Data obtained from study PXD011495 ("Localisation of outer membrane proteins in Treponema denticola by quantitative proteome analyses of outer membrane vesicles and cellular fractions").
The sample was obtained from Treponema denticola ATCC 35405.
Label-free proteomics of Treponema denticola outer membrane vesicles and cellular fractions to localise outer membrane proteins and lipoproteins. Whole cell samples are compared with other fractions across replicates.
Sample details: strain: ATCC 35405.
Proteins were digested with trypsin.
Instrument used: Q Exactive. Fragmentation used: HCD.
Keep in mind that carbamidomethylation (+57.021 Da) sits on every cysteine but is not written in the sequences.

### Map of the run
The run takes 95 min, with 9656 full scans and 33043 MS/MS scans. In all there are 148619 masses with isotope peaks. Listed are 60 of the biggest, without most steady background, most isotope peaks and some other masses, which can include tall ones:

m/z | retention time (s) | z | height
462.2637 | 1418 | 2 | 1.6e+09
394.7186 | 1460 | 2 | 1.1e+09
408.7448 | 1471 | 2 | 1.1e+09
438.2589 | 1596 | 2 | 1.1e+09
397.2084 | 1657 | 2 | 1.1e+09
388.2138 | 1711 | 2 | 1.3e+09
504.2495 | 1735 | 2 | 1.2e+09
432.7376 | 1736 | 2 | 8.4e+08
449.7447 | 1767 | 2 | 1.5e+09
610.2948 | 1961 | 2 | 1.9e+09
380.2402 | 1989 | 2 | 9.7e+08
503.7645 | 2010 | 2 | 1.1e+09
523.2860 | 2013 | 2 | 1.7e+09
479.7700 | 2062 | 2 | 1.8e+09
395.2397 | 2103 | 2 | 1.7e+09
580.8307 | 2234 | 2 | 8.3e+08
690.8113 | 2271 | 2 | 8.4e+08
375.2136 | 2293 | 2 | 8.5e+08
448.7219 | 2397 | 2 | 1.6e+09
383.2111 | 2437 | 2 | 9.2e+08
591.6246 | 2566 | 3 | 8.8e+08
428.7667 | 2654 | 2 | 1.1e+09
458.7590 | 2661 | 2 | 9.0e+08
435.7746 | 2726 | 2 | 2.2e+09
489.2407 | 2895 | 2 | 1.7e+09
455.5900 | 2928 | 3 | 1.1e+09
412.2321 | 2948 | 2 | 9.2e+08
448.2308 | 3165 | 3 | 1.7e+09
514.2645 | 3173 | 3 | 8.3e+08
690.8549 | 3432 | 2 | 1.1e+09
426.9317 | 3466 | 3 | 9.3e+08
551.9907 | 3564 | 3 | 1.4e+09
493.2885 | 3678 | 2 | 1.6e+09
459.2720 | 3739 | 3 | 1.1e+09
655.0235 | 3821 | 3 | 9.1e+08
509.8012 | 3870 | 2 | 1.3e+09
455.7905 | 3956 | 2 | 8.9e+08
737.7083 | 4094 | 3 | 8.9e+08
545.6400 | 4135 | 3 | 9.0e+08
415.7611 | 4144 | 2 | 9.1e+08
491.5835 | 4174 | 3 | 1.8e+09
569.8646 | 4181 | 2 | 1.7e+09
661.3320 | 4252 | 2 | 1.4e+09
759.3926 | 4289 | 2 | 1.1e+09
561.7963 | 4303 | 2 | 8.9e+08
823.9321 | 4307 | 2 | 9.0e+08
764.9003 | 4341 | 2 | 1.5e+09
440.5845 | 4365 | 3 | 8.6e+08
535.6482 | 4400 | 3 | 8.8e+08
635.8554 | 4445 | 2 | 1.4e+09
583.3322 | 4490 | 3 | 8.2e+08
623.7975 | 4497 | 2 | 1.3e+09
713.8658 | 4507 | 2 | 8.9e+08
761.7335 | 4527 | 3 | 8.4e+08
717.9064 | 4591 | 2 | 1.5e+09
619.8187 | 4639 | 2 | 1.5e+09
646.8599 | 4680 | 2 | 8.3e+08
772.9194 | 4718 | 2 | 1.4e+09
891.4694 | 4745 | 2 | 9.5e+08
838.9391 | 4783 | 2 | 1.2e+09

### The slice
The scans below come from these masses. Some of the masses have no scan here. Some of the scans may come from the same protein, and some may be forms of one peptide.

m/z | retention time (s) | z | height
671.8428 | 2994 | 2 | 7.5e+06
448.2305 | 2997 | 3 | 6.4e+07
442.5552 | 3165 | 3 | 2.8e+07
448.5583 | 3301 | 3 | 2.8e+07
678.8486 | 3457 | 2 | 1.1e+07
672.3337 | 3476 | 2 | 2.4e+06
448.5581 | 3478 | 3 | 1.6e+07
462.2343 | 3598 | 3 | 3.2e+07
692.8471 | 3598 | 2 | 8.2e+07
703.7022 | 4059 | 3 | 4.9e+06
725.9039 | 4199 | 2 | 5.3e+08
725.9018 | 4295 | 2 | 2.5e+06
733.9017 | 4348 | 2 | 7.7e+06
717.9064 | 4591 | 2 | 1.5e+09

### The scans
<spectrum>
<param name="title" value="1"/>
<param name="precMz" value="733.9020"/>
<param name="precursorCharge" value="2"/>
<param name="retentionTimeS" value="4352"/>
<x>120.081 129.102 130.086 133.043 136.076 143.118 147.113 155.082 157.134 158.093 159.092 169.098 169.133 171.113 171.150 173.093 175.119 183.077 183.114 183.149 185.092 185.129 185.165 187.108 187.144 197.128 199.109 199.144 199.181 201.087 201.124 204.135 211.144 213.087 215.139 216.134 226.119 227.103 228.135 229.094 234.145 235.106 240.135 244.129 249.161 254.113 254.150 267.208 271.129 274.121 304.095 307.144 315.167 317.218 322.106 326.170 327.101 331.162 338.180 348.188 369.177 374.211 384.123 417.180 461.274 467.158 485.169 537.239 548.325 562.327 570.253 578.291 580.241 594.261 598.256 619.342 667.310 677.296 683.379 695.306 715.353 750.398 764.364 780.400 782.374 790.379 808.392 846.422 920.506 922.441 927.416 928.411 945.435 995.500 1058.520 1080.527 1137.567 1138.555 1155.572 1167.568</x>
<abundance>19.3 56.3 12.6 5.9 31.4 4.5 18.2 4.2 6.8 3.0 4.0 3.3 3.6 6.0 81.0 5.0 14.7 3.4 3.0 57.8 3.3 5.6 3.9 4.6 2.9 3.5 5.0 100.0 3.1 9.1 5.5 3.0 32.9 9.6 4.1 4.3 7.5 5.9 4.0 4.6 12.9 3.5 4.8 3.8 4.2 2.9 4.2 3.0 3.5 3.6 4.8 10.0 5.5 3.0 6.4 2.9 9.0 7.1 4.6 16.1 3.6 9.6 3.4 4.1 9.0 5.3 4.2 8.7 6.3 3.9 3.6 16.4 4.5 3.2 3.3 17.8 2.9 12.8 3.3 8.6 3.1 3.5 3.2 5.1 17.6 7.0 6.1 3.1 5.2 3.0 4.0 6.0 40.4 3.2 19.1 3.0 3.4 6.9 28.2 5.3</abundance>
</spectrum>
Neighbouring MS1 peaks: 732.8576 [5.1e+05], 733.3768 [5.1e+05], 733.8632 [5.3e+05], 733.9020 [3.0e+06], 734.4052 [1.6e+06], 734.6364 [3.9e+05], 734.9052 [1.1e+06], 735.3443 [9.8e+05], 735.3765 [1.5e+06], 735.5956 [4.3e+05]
What it could be:
#1 VVIPLYM(+31.99)GTLNSK, probability 0.90
From: Major outer sheath protein (TDE_0405, F7IWF6)
Ions assigned: 199.14: b2 | 171.15: a2 | 183.15: internal IP-CO | 129.10: y1-H2O | 945.44: y8 | 211.14: internal IP | 136.08: imm Y | 1155.57: y10 | 1058.52: y9 | 147.11: y1 | 619.34: y6 | 782.37: y7 | 578.29: y10++ | 348.19: y3 | 234.15: y2 | 130.09: y1-NH3 | 374.21: internal PLY | 461.27: y4 | 327.10: internal YM(+31.99) | 537.24: internal PLYM(+31.99) | 695.31: internal PLYM(+31.99)GT | 331.16: y3-NH3 | 1138.56: y10-NH3 | 322.11: internal M(+31.99)GT | 928.41: y8-NH3 | 315.17: internal LNS | 304.10: internal M(+31.99)GT-H2O | 216.13: y2-H2O | 485.17: internal YM(+31.99)GT | 215.14: internal TL | 228.14: internal LN | 197.13: internal TL-H2O | 384.12: internal YM(+31.99)G | 1137.57: y10-H2O | 594.26: internal PLYM(+31.99)G | 764.36: y7-H2O | 187.14: internal TL-CO

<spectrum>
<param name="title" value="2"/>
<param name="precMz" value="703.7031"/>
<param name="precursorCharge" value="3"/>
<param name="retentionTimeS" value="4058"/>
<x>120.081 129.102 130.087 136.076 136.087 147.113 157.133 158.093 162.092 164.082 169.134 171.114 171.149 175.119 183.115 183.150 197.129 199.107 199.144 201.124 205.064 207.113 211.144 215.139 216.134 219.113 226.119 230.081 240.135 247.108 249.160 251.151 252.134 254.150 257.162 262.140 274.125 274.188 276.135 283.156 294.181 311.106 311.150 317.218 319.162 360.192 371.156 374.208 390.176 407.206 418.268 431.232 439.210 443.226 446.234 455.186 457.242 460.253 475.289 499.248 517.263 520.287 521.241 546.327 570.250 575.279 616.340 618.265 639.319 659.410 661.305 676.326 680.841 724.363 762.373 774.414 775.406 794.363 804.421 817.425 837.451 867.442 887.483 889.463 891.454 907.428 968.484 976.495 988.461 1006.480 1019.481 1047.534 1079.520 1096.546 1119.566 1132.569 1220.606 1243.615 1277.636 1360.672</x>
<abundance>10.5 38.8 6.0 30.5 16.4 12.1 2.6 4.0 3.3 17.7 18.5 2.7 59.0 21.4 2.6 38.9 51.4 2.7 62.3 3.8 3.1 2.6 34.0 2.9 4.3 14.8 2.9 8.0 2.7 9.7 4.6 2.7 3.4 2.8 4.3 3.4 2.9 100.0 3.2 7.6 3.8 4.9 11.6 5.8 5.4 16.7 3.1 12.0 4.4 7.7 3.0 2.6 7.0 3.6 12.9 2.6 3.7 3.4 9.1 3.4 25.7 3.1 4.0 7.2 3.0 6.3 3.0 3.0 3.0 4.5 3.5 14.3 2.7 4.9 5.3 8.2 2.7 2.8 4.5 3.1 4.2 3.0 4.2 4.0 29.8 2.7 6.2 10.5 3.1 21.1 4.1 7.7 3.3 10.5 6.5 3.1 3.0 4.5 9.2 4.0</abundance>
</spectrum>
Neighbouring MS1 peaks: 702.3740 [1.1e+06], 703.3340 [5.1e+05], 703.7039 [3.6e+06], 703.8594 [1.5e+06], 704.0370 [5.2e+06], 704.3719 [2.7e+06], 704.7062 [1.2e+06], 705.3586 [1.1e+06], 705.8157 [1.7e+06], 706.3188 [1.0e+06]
What it could be:
#1 VVIPLYM(+15.99)GTLN(+0.98)SKTEGDVR, probability 0.99
From: Major outer sheath protein (TDE_0405, F7IWF6)
Ions assigned: 274.19: y2 | 199.14: b2 | 171.15: a2 | 136.08: imm Y | 891.45: y8 | 175.12: y1 | 1006.48: y9 | 676.33: y6 | 446.23: y4 | 374.21: internal PLY | 1277.64: y12 | 1119.57: y10 | 575.28: y5 | 762.37: y14-CH4SO++ | 804.42: y7 | 257.16: y2-NH3 | 158.09: y1-NH3 | 521.24: internal PLYM(+15.99) | 1360.67: y13-CH4SO | 988.46: y9-H2O | 639.32: y12++ | 1220.61: y11 | 794.36: y14++

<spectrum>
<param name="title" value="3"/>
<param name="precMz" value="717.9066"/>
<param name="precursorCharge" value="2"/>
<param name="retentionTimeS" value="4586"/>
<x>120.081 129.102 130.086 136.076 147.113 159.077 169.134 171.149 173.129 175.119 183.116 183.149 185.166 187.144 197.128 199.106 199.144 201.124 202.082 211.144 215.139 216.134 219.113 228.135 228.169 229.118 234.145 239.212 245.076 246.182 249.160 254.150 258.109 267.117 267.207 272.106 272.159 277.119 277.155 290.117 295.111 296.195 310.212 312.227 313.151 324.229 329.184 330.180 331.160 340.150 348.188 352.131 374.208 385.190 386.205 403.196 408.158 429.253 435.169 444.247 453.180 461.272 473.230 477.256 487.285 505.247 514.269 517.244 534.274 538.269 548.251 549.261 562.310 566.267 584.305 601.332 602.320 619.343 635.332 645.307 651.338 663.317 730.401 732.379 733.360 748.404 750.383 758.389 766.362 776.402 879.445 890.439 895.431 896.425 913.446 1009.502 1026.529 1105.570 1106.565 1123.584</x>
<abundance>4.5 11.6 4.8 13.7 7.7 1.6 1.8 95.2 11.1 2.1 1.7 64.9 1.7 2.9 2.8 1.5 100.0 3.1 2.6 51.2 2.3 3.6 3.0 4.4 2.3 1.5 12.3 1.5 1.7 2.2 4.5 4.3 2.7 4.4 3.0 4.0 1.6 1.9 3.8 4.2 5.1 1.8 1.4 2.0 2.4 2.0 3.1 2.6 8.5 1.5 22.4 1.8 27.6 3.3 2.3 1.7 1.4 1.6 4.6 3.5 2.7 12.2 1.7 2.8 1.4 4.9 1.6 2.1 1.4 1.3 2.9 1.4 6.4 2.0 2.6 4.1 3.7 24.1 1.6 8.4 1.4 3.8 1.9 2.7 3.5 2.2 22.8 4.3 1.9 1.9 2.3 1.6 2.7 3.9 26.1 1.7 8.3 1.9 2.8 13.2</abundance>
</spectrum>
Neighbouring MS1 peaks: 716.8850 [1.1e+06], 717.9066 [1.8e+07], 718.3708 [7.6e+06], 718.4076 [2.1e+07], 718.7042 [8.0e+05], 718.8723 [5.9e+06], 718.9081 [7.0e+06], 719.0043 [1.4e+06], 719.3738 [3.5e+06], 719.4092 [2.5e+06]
Against scan 1, this peptide measures about 31.99 Da lighter. Recurring here: scan 1's b2, y1, y2, y3, y4 and y6. Moved by the same mass: that scan's y7 to 750.38, y8 to 913.45, y9 to 1026.53, y10 to 1123.58.
What it could be:
#1 VVIPLYMGTLNSK, probability 0.99
From: Major outer sheath protein (TDE_0405, F7IWF6)
Ions assigned: 199.14: b2 | 171.15: a2 | 183.15: internal IP-CO | 211.14: internal IP | 374.21: internal PLY | 913.45: y8 | 619.34: y6 | 750.38: y7 | 348.19: y3 | 136.08: imm Y | 1123.58: y10 | 234.15: y2 | 461.27: y4 | 129.10: y1-H2O | 331.16: y3-NH3 | 1026.53: y9 | 147.11: y1 | 295.11: internal YM | 505.25: internal PLYM | 130.09: y1-NH3 | 249.16: internal LY-CO | 267.12: internal YM-CO | 228.14: internal LN | 254.15: internal GTL-H2O | 290.12: internal MGT | 601.33: y6-H2O | 272.11: internal MGT-H2O | 896.43: y8-NH3 | 663.32: internal PLYMGT | 277.16: internal LY | 602.32: y6-NH3 | 216.13: y2-H2O | 444.25: y4-NH3 | 733.36: y7-NH3 | 329.18: internal TLN | 187.14: internal TL-CO | 197.13: internal TL-H2O | 1106.57: y10-NH3 | 732.38: y7-H2O | 895.43: y8-H2O | 453.18: internal YMGT | 330.18: y3-H2O | 202.08: internal NS | 386.21: internal GTLN | 215.14: internal TL | 324.23: internal IPL | 312.23: b3 | 1105.57: y10-H2O | 352.13: internal YMG | 1009.50: y9-NH3 | 159.08: internal GT | 272.16: internal GTL | 310.21: internal VIP

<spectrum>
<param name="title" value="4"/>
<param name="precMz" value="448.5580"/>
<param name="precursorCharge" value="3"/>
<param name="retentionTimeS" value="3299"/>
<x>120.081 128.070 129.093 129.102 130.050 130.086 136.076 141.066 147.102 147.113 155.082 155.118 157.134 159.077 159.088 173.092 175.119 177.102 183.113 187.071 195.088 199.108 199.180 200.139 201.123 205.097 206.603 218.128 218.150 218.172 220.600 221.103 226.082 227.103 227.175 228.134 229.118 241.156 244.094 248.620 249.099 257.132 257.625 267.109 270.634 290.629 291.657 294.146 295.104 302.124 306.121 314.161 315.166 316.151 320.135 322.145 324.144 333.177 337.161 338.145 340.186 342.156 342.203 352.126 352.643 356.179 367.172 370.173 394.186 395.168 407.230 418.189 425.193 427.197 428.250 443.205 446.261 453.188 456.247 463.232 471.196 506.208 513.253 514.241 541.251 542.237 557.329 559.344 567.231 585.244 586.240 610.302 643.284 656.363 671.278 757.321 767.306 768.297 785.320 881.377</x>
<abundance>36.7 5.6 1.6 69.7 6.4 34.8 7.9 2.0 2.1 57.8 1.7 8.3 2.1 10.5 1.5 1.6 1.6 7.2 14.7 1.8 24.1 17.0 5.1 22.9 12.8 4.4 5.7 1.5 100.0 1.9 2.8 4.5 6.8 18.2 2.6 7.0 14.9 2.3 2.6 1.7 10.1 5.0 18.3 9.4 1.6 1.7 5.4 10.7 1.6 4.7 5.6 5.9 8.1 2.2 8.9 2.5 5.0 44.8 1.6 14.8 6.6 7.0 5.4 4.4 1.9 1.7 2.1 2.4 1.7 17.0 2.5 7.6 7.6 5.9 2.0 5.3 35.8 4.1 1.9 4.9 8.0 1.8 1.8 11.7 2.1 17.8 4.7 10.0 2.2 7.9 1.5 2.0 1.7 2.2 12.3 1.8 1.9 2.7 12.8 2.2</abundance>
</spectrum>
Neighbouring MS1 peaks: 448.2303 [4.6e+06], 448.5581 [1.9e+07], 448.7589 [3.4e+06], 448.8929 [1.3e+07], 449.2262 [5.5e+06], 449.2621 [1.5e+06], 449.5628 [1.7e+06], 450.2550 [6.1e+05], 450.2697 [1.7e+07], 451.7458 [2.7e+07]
What it could be:
#1 AQ(+0.98)HGFENLLDAK, probability 0.98
From: Major outer sheath protein (TDE_0405, F7IWF6)
Ions assigned: 218.15: y2 | 129.10: y1-H2O | 147.11: y1 | 333.18: y3 | 120.08: imm F | 446.26: y4 | 130.09: y1-NH3 | 195.09: internal HG | 200.14: y2-H2O | 542.24: b5 | 395.17: b4 | 229.12: internal LD | 338.15: b3 | 201.12: y2-NH3 | 785.32: b7 | 671.28: b6 | 514.24: a5 | 159.08: internal DA-CO | 559.34: y5 | 267.11: internal Q(+0.98)H | 320.14: b3-H2O | 315.17: y3-H2O | 471.20: internal Q(+0.98)HGF | 177.10: internal GF-CO | 342.16: internal HGF | 228.13: internal NL | 226.08: internal EN-H2O | 342.20: internal LLD | 199.18: internal LL-CO | 205.10: internal GF | 768.30: b7-NH3 | 244.09: internal EN | 227.18: internal LL | 881.38: b8-NH3 | 656.36: y6-NH3 | 316.15: y3-NH3 | 367.17: a4 | 428.25: y4-H2O | 767.31: b7-H2O | 456.25: internal NLLD | 187.07: internal DA | 643.28: a6 | 173.09: a2

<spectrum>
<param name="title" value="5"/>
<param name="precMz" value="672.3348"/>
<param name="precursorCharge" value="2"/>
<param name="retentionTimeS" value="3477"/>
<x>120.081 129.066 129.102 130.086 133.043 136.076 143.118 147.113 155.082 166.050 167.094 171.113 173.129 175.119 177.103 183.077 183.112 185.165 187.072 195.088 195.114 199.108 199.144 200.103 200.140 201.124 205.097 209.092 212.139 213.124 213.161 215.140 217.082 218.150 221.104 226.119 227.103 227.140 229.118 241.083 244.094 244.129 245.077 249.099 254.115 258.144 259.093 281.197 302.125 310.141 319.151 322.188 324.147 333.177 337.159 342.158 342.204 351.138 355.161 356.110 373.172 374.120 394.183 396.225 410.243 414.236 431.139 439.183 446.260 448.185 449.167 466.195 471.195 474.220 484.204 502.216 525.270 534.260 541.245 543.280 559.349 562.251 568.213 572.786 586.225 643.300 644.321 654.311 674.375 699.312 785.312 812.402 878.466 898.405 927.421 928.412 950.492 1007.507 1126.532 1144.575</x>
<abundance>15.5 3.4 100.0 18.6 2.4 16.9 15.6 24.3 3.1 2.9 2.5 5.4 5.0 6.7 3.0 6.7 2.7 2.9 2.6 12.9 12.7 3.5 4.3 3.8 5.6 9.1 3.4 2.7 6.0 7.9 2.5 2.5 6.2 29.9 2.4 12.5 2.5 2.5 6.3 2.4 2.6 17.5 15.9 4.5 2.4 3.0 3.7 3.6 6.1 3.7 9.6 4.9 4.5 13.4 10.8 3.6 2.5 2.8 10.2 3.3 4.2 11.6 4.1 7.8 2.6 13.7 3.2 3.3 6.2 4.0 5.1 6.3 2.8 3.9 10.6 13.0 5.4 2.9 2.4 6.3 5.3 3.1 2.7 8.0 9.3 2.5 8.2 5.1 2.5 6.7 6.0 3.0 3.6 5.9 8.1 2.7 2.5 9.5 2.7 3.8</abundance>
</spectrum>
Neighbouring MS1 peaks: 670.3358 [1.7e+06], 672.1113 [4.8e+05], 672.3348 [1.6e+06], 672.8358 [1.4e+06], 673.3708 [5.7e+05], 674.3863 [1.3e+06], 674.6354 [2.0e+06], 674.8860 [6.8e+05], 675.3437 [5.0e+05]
The same neutral mass as scan 4, at another charge, but 3 min later. A modification may sit on another residue here, which would move the fragments between the two sites. The peaks in common include scan 4's b7, y1, y2, y3, y4 and y5.
What it could be:
#1 AQHGFEN(+0.98)LLDAK, probability 0.99
From: Major outer sheath protein (TDE_0405, F7IWF6)
Ions assigned: 129.10: y1-H2O | 218.15: y2 | 147.11: y1 | 130.09: y1-NH3 | 120.08: imm F | 333.18: y3 | 337.16: b3 | 319.15: b3-H2O | 1007.51: y9 | 201.12: y2-NH3 | 572.79: y10++ | 183.08: b2-NH3 | 446.26: y4 | 785.31: b7 | 898.41: b8 | 200.14: y2-H2O | 559.35: y5 | 449.17: internal GFEN(+0.98) | 394.18: b4 | 1144.58: y10 | 200.10: b2 | 342.16: internal HGF | 1126.53: b10 | 674.38: y6 | 342.20: internal N(+0.98)LL | 950.49: y8 | 541.25: b5

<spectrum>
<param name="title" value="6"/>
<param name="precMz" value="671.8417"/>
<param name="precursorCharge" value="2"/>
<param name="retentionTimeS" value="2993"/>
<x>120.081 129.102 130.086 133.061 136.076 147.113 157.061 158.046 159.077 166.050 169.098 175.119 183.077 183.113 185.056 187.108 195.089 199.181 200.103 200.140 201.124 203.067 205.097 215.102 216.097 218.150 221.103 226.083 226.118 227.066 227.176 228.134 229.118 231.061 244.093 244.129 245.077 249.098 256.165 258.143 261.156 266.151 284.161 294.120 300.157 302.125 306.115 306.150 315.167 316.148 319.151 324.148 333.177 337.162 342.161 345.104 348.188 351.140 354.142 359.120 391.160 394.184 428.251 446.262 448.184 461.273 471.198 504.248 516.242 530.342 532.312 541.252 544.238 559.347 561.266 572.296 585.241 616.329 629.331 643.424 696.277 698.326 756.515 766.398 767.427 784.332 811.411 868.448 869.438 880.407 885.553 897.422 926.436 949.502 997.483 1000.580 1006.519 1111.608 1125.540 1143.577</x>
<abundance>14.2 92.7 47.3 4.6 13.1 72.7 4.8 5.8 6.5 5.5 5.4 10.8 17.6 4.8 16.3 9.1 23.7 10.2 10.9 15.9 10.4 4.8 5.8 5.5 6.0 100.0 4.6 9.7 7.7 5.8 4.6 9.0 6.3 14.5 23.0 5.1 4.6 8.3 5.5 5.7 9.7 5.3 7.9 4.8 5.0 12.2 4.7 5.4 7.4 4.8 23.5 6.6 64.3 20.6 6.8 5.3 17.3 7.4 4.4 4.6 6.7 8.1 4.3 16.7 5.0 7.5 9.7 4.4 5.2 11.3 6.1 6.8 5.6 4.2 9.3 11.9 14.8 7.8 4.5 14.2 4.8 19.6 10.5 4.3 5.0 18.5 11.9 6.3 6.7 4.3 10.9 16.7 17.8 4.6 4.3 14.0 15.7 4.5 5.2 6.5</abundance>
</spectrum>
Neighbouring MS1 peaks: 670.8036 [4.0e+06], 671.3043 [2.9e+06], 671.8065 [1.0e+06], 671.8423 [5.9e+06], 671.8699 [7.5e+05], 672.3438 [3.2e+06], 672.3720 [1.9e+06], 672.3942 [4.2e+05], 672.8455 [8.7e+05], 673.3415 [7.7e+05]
Against scan 4, this peptide measures about 0.98 Da lighter. Recurring here: that scan's y1, y2, y3, y4 and y5. Shifted by that mass: scan 4's b3 to 337.16, b4 to 394.18, b5 to 541.25, b7 to 784.33.
What it could be:
#1 AQHGFENLLDAK, probability 0.99
From: Major outer sheath protein (TDE_0405, F7IWF6)
Ions assigned: 218.15: y2 | 129.10: y1-H2O | 147.11: y1 | 333.18: y3 | 130.09: y1-NH3 | 195.09: internal HG | 319.15: b3-H2O | 244.09: internal EN | 337.16: b3 | 784.33: b7 | 183.08: b2-NH3 | 897.42: b8 | 446.26: y4 | 200.14: y2-H2O | 1006.52: y9 | 120.08: imm F | 572.30: y10++ | 200.10: b2 | 201.12: y2-NH3 | 199.18: internal LL-CO | 226.08: internal EN-H2O | 471.20: internal HGFE | 228.13: internal NL | 394.18: b4 | 315.17: y3-H2O | 541.25: b5 | 391.16: internal FEN | 1143.58: y10 | 229.12: internal LD | 216.10: internal EN-CO | 205.10: internal GF | 1125.54: b10 | 300.16: internal LDA | 448.18: internal GFEN | 316.15: y3-NH3 | 227.18: internal LL | 949.50: y8 | 504.25: internal FENL | 428.25: y4-H2O | 559.35: y5

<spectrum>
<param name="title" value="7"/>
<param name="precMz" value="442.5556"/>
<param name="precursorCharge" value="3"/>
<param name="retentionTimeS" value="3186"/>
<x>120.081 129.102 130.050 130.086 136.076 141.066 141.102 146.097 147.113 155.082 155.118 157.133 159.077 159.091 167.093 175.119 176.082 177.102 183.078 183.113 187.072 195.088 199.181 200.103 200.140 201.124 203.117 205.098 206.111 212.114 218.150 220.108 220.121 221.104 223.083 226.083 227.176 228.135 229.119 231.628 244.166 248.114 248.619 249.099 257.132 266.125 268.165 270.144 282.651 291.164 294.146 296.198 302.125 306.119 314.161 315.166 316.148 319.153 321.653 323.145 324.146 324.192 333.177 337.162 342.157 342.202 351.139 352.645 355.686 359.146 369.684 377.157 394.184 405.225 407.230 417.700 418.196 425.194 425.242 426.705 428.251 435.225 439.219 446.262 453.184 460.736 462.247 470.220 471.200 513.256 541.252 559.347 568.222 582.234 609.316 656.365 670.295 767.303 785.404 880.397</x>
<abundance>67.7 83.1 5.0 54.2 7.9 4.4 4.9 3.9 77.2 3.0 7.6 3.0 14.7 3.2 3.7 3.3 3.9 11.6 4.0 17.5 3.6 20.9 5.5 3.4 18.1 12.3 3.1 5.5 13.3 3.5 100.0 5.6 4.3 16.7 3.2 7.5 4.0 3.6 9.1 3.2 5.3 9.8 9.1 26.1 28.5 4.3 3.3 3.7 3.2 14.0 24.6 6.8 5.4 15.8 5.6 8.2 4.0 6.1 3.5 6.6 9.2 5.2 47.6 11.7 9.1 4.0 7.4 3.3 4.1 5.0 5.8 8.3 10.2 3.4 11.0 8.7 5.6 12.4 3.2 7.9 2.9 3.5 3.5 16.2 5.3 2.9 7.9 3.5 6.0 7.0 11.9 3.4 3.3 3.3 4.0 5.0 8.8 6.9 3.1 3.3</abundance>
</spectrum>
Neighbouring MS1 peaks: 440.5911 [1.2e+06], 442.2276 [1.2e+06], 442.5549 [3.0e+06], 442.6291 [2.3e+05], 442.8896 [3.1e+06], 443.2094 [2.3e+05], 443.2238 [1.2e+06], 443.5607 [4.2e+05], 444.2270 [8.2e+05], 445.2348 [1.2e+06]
Relative to scan 6, the neutral mass is about 17.02 Da lighter. Shared peaks include scan 6's b3, b4, b5, y1, y2, y3, y4 and y5. Moved by the same mass: that scan's b8 to 880.40.
What it could be:
#1 AQHGFEN(-17.03)LLDAK, probability 0.90
From: Major outer sheath protein (TDE_0405, F7IWF6)
Ions assigned: 218.15: y2 | 129.10: y1-H2O | 147.11: y1 | 120.08: imm F | 130.09: y1-NH3 | 333.18: y3 | 195.09: internal HG | 200.14: y2-H2O | 446.26: y4 | 159.08: internal DA-CO | 201.12: y2-NH3 | 541.25: b5 | 337.16: b3 | 177.10: internal GF-CO | 394.18: b4 | 229.12: internal LD | 342.16: internal HGF | 670.30: b6 | 377.16: b4-NH3 | 315.17: y3-H2O | 513.26: a5 | 323.15: internal QHG | 319.15: b3-H2O | 471.20: internal HGFE | 205.10: internal GF | 199.18: internal LL-CO | 324.19: internal N(-17.03)LL | 656.37: y6 | 266.13: internal QH | 342.20: internal LLD | 316.15: y3-NH3 | 183.08: b2-NH3 | 227.18: internal LL | 167.09: y3++ | 187.07: internal DA | 439.22: internal N(-17.03)LLD | 559.35: y5 | 200.10: b2 | 880.40: b8 | 785.40: y7 | 428.25: y4-H2O

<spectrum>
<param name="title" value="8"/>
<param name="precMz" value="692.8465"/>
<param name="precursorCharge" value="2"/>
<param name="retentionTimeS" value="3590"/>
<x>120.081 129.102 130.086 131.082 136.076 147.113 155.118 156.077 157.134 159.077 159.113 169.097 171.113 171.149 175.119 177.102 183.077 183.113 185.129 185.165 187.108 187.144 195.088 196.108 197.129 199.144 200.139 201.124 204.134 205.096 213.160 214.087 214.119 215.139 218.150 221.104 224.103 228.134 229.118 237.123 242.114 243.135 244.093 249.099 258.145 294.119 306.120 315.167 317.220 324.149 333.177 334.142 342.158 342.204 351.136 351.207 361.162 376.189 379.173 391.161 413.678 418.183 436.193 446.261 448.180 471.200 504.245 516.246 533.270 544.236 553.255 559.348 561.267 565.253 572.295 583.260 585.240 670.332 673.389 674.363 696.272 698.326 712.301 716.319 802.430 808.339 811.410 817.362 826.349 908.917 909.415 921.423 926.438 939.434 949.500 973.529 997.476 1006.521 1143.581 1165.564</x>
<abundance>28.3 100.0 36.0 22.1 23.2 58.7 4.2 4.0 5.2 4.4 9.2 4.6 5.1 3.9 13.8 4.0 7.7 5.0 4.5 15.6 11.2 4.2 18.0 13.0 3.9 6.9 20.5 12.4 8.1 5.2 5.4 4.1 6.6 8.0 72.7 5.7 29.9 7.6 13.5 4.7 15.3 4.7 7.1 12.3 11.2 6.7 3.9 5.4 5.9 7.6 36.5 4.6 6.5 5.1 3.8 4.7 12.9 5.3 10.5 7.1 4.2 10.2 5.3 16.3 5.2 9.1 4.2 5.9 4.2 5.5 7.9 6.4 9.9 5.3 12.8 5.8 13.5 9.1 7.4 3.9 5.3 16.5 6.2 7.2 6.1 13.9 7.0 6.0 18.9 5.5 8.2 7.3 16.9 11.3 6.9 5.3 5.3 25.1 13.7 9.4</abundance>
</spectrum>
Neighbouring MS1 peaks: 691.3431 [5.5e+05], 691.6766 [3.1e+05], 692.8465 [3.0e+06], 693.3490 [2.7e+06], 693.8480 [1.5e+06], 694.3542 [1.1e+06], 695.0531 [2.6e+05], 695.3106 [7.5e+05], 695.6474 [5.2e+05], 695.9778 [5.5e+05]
Relative to scan 6, the neutral mass is about 42.01 Da heavier. Shared peaks include scan 6's y2, y3, y4, y5, y8, y9, y10 and y10++. Shifted by that mass: scan 6's b2 to 242.11, b3 to 379.17, b4 to 436.19, b5 to 583.26, b7 to 826.35.
What it could be:
#1 (+42.01)-AQHGFENLLDAK, probability 0.85
#2 other, probability 0.15
From: Major outer sheath protein (TDE_0405, F7IWF6)
Ions assigned: 129.10: y1-H2O | 218.15: y2 | 147.11: y1 | 333.18: y3 | 130.09: y1-NH3 | 224.10: b2-H2O | 120.08: imm F | 1006.52: y9 | 200.14: y2-H2O | 826.35: b7 | 195.09: internal HG | 446.26: y4 | 242.11: b2 | 808.34: b7-H2O | 1143.58: y10 | 229.12: internal LD | 361.16: b3-H2O | 572.30: y10++ | 201.12: y2-NH3 | 939.43: b8 | 379.17: b3 | 418.18: b4-H2O | 471.20: internal HGFE | 228.13: internal NL | 673.39: y6 | 921.42: b8-H2O | 244.09: internal EN | 391.16: internal FEN | 949.50: y8 | 214.12: a2 | 342.16: internal HGF | 559.35: y5 | 712.30: b6 | 802.43: y7 | 583.26: b5 | 315.17: y3-H2O | 436.19: b4 | 565.25: b5-H2O | 448.18: internal GFEN | 205.10: internal GF | 342.20: internal LLD | 334.14: internal GFE | 413.68: b7++ | 504.25: internal FENL | 177.10: internal GF-CO

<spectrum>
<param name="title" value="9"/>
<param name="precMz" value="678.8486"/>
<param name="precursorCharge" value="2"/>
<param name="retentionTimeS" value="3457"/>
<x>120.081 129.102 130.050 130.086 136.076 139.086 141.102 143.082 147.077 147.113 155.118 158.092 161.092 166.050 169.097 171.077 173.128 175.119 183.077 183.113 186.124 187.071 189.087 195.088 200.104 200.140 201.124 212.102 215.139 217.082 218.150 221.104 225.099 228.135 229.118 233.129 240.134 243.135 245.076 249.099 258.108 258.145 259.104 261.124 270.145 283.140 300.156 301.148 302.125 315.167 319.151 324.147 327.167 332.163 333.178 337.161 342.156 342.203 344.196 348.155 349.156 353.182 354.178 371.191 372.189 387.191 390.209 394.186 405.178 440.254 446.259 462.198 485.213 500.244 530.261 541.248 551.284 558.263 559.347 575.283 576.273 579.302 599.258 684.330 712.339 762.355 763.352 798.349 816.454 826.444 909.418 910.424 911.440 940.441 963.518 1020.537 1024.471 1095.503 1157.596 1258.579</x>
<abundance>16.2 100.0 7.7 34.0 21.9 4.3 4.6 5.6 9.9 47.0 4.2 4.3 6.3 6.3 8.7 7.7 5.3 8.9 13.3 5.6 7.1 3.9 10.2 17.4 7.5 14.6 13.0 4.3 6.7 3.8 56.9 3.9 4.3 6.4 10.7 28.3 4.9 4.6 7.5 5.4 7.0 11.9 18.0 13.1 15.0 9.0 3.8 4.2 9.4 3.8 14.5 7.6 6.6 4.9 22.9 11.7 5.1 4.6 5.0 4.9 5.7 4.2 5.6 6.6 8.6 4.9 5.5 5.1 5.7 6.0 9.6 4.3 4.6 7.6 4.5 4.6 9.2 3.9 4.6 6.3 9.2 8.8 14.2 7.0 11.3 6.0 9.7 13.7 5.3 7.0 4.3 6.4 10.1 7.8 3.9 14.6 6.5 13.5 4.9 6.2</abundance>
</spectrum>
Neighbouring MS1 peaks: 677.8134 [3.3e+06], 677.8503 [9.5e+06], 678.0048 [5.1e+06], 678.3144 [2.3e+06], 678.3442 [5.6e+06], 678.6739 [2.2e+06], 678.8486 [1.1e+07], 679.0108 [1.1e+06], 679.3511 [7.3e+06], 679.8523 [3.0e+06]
Compared with scan 6, this peptide measures about 14.01 Da heavier. Shared peaks include scan 6's b3, b4, b5, y1, y2, y3, y4 and y5. Moved by the same mass: scan 6's b7 to 798.35, b8 to 911.44, y8 to 963.52, y9 to 1020.54, y10 to 1157.60.
What it could be:
#1 AQHGFE(+14.02)NLLDAK, probability 0.90
From: Major outer sheath protein (TDE_0405, F7IWF6)
Ions assigned: 129.10: y1-H2O | 218.15: y2 | 147.11: y1 | 130.09: y1-NH3 | 333.18: y3 | 120.08: imm F | 1020.54: y9 | 200.14: y2-H2O | 319.15: b3-H2O | 798.35: b7 | 183.08: b2-NH3 | 201.12: y2-NH3 | 337.16: b3 | 911.44: b8 | 446.26: y4 | 579.30: y10++ | 200.10: b2 | 371.19: internal E(+14.02)NL | 405.18: internal FE(+14.02)N | 816.45: y7 | 342.16: internal HGF | 394.19: b4 | 1157.60: y10 | 348.16: internal GFE(+14.02) | 342.20: internal LLD | 541.25: b5 | 559.35: y5 | 485.21: internal HGFE(+14.02) | 462.20: internal GFE(+14.02)N | 353.18: internal E(+14.02)NL-H2O | 963.52: y8 | 300.16: internal LDA | 315.17: y3-H2O

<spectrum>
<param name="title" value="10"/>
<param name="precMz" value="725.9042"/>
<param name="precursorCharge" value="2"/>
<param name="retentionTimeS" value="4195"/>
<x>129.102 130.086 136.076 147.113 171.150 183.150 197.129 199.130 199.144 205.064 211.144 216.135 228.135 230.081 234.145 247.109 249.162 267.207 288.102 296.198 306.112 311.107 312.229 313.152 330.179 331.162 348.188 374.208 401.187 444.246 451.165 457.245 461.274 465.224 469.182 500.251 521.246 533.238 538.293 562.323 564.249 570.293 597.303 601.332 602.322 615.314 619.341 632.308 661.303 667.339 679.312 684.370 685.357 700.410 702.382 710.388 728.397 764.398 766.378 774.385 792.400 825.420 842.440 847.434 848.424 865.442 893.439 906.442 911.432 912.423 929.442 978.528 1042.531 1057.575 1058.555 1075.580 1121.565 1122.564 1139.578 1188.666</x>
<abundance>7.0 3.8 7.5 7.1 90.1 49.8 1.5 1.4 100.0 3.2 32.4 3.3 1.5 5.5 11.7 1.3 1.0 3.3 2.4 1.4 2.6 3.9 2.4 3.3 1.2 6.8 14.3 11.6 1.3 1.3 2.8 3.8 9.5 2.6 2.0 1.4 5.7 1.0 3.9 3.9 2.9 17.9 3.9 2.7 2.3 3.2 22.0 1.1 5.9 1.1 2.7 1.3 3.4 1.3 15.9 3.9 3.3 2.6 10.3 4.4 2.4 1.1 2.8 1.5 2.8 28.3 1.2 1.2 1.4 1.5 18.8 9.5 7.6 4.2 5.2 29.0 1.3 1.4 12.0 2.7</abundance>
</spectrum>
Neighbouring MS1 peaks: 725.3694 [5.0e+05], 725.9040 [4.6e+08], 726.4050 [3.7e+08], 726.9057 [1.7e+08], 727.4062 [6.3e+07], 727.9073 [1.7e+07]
Relative to scan 3, the neutral mass is about 16.00 Da heavier. Shared peaks include scan 3's b2, b3, y1, y2, y3, y4 and y6. Moved by the same mass: scan 3's y7 to 766.38, y8 to 929.44, y9 to 1042.53, y10 to 1139.58.
What it could be:
#1 VVIPLYM(+15.99)GTLNSK, probability 0.99
From: Major outer sheath protein (TDE_0405, F7IWF6)
Ions assigned: 199.14: b2 | 171.15: a2 | 183.15: internal IP-CO | 211.14: internal IP | 1075.58: y10-CH4SO | 865.44: y8-CH4SO | 619.34: y6 | 929.44: y8 | 570.29: y10++ | 702.38: y7-CH4SO | 348.19: y3 | 1139.58: y10 | 234.15: y2 | 374.21: internal PLY | 766.38: y7 | 461.27: y4 | 978.53: y9-CH4SO | 1042.53: y9 | 136.08: imm Y | 147.11: y1 | 129.10: y1-H2O | 331.16: y3-NH3 | 521.25: internal PLYM(+15.99) | 562.32: y5 | 538.29: y10-CH4SO++ | 311.11: internal YM(+15.99) | 130.09: y1-NH3 | 216.14: y2-H2O | 205.06: internal M(+15.99)G | 1188.67: y11-CH4SO | 601.33: y6-H2O | 679.31: internal PLYM(+15.99)GT | 465.22: y8++ | 306.11: internal M(+15.99)GT | 288.10: internal M(+15.99)GT-H2O | 312.23: b3 | 912.42: y8-NH3 | 228.14: internal LN | 1122.56: y10-H2O iso1 | 911.43: y8-H2O | 1121.57: y10-H2O | 444.25: y4-NH3 | 330.18: y3-H2O

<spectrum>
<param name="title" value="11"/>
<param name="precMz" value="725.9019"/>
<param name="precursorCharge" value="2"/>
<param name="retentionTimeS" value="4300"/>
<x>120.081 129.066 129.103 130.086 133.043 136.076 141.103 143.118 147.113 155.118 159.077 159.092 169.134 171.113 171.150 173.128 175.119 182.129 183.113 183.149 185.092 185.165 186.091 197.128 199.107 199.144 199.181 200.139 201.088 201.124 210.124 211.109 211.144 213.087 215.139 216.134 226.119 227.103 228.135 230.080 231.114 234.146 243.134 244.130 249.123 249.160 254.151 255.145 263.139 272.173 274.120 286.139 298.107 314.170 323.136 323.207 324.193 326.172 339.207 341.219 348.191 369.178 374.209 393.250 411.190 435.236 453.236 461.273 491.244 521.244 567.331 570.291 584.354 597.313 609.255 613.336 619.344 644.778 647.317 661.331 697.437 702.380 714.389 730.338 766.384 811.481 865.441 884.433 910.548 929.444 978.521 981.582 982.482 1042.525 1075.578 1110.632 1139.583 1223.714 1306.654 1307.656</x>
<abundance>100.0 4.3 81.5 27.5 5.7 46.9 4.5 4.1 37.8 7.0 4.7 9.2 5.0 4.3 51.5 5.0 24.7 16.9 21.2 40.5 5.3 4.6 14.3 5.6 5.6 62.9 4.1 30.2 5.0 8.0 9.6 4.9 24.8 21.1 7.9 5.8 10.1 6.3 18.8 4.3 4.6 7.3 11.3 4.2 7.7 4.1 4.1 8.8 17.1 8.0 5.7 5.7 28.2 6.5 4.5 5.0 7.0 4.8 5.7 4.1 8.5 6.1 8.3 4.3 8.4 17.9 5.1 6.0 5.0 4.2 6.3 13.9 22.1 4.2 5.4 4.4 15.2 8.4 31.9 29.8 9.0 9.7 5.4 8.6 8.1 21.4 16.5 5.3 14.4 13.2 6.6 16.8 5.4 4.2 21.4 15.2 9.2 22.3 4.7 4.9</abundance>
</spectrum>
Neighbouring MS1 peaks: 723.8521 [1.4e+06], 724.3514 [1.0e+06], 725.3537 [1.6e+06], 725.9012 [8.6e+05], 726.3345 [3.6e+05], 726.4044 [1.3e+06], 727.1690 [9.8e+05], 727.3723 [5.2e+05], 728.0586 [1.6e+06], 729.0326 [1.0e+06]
The same precursor as scan 10, but 2 min later. Shared peaks include scan 10's y3, y4, y6, y7, y8, y9, y10 and y10++.
What it could be:
#1 VVIPLYM(+15.99)GTLNSK, probability 0.99
From: Major outer sheath protein (TDE_0405, F7IWF6)
Ions assigned: 129.10: y1-H2O | 199.14: b2 | 171.15: a2 | 136.08: imm Y | 147.11: y1 | 130.09: y1-NH3 | 1075.58: y10-CH4SO | 865.44: y8-CH4SO | 619.34: y6 | 570.29: y10++ | 929.44: y8 | 702.38: y7-CH4SO | 1139.58: y10 | 348.19: y3 | 374.21: internal PLY | 766.38: y7 | 234.15: y2 | 461.27: y4 | 216.13: y2-H2O | 521.24: internal PLYM(+15.99) | 1042.53: y9
Further peaks fit a co-eluting peptide: QVLEAVNLPLQAR (2+), giving 175.12: y1 | 228.14: b2 | 341.22: b3 | 584.35: y5 | 697.44: y6 | 811.48: y7 | 910.55: y8 | 981.58: y9 | 1110.63: y10 | 1223.71: y11

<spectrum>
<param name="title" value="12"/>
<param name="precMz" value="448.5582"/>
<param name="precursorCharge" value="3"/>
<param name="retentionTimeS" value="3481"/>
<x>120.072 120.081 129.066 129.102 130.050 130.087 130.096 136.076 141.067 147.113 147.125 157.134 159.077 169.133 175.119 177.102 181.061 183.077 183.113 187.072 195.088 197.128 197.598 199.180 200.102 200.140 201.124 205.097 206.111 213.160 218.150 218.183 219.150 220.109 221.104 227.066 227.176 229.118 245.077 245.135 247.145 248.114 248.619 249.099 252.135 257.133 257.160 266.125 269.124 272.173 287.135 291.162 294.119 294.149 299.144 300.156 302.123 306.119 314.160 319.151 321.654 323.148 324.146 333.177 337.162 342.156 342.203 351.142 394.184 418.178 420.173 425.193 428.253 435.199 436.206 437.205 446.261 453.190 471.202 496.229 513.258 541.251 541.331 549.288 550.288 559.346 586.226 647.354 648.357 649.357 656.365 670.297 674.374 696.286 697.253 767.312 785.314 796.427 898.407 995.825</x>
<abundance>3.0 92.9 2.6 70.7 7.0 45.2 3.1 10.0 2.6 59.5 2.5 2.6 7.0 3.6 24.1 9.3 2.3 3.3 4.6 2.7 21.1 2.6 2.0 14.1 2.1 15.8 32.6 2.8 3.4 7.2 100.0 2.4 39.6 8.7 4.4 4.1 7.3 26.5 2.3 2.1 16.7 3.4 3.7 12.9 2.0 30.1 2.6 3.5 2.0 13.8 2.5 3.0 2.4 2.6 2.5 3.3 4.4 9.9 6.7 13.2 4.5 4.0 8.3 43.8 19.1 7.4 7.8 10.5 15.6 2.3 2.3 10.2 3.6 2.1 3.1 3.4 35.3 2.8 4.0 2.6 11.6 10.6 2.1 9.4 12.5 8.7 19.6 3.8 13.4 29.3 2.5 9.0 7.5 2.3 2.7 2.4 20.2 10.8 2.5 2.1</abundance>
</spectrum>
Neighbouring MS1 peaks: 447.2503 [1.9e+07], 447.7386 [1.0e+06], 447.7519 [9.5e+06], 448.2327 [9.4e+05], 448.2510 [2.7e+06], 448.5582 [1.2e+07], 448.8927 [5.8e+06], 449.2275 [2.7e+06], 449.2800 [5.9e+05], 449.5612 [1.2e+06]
The same precursor as scan 4, but 3 min later. A modification may sit on another residue here, which would move the fragments between the two sites. Shared peaks include that scan's y1, y2, y3, y4 and y5.
What it could be:
#1 AQHGFEN(+0.98)LLDAK, probability 0.99
From: Major outer sheath protein (TDE_0405, F7IWF6)
Ions assigned: 218.15: y2 | 120.08: imm F | 129.10: y1-H2O | 147.11: y1 | 130.09: y1-NH3 | 333.18: y3 | 446.26: y4 | 201.12: y2-NH3 | 229.12: internal N(+0.98)L | 195.09: internal HG | 337.16: b3 | 200.14: y2-H2O | 394.18: b4 | 199.18: internal LL-CO | 319.15: b3-H2O | 513.26: a5 | 541.25: b5 | 177.10: internal GF-CO | 670.30: b6 | 559.35: y5 | 342.20: internal N(+0.98)LL | 674.37: y6 | 342.16: internal HGF | 227.18: internal LL | 159.08: internal DA-CO | 227.07: internal EN(+0.98)-H2O | 471.20: internal HGFE | 323.15: internal QHG | 428.25: y4-H2O | 266.13: internal QH | 300.16: internal LDA | 183.08: b2-NH3 | 205.10: internal GF | 187.07: internal DA | 898.41: b8 | 656.37: y6-H2O | 767.31: b7-H2O | 245.08: internal EN(+0.98) | 541.33: y5-H2O | 200.10: b2 | 197.60: b4++

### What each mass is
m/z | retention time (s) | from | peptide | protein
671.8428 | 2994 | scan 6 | AQHGFENLLDAK | Major outer sheath protein (F7IWF6)
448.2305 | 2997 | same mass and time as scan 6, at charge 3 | AQHGFENLLDAK | Major outer sheath protein (F7IWF6)
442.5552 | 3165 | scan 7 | AQHGFEN(-17.03)LLDAK | Major outer sheath protein (F7IWF6)
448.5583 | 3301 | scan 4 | AQ(+0.98)HGFENLLDAK | Major outer sheath protein (F7IWF6)
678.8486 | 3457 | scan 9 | AQHGFE(+14.02)NLLDAK | Major outer sheath protein (F7IWF6)
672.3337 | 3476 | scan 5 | AQHGFEN(+0.98)LLDAK | Major outer sheath protein (F7IWF6)
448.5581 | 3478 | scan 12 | AQHGFEN(+0.98)LLDAK | Major outer sheath protein (F7IWF6)
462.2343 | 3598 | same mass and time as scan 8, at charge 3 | (+42.01)-AQHGFENLLDAK | Major outer sheath protein (F7IWF6)
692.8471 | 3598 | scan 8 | (+42.01)-AQHGFENLLDAK | Major outer sheath protein (F7IWF6)
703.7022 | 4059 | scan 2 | VVIPLYM(+15.99)GTLN(+0.98)SKTEGDVR | Major outer sheath protein (F7IWF6)
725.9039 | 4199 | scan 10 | VVIPLYM(+15.99)GTLNSK | Major outer sheath protein (F7IWF6)
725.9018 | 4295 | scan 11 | VVIPLYM(+15.99)GTLNSK | Major outer sheath protein (F7IWF6)
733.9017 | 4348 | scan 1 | VVIPLYM(+31.99)GTLNSK | Major outer sheath protein (F7IWF6)
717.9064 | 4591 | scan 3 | VVIPLYMGTLNSK | Major outer sheath protein (F7IWF6)

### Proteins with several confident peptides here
- Scans 1, 2, 3, 4, 5, 6, 7, 8, 9, 10, 11 and 12: 3 peptides of Major outer sheath protein (TDE_0405, F7IWF6). These scans cover residues 46-76 of its 543 residues.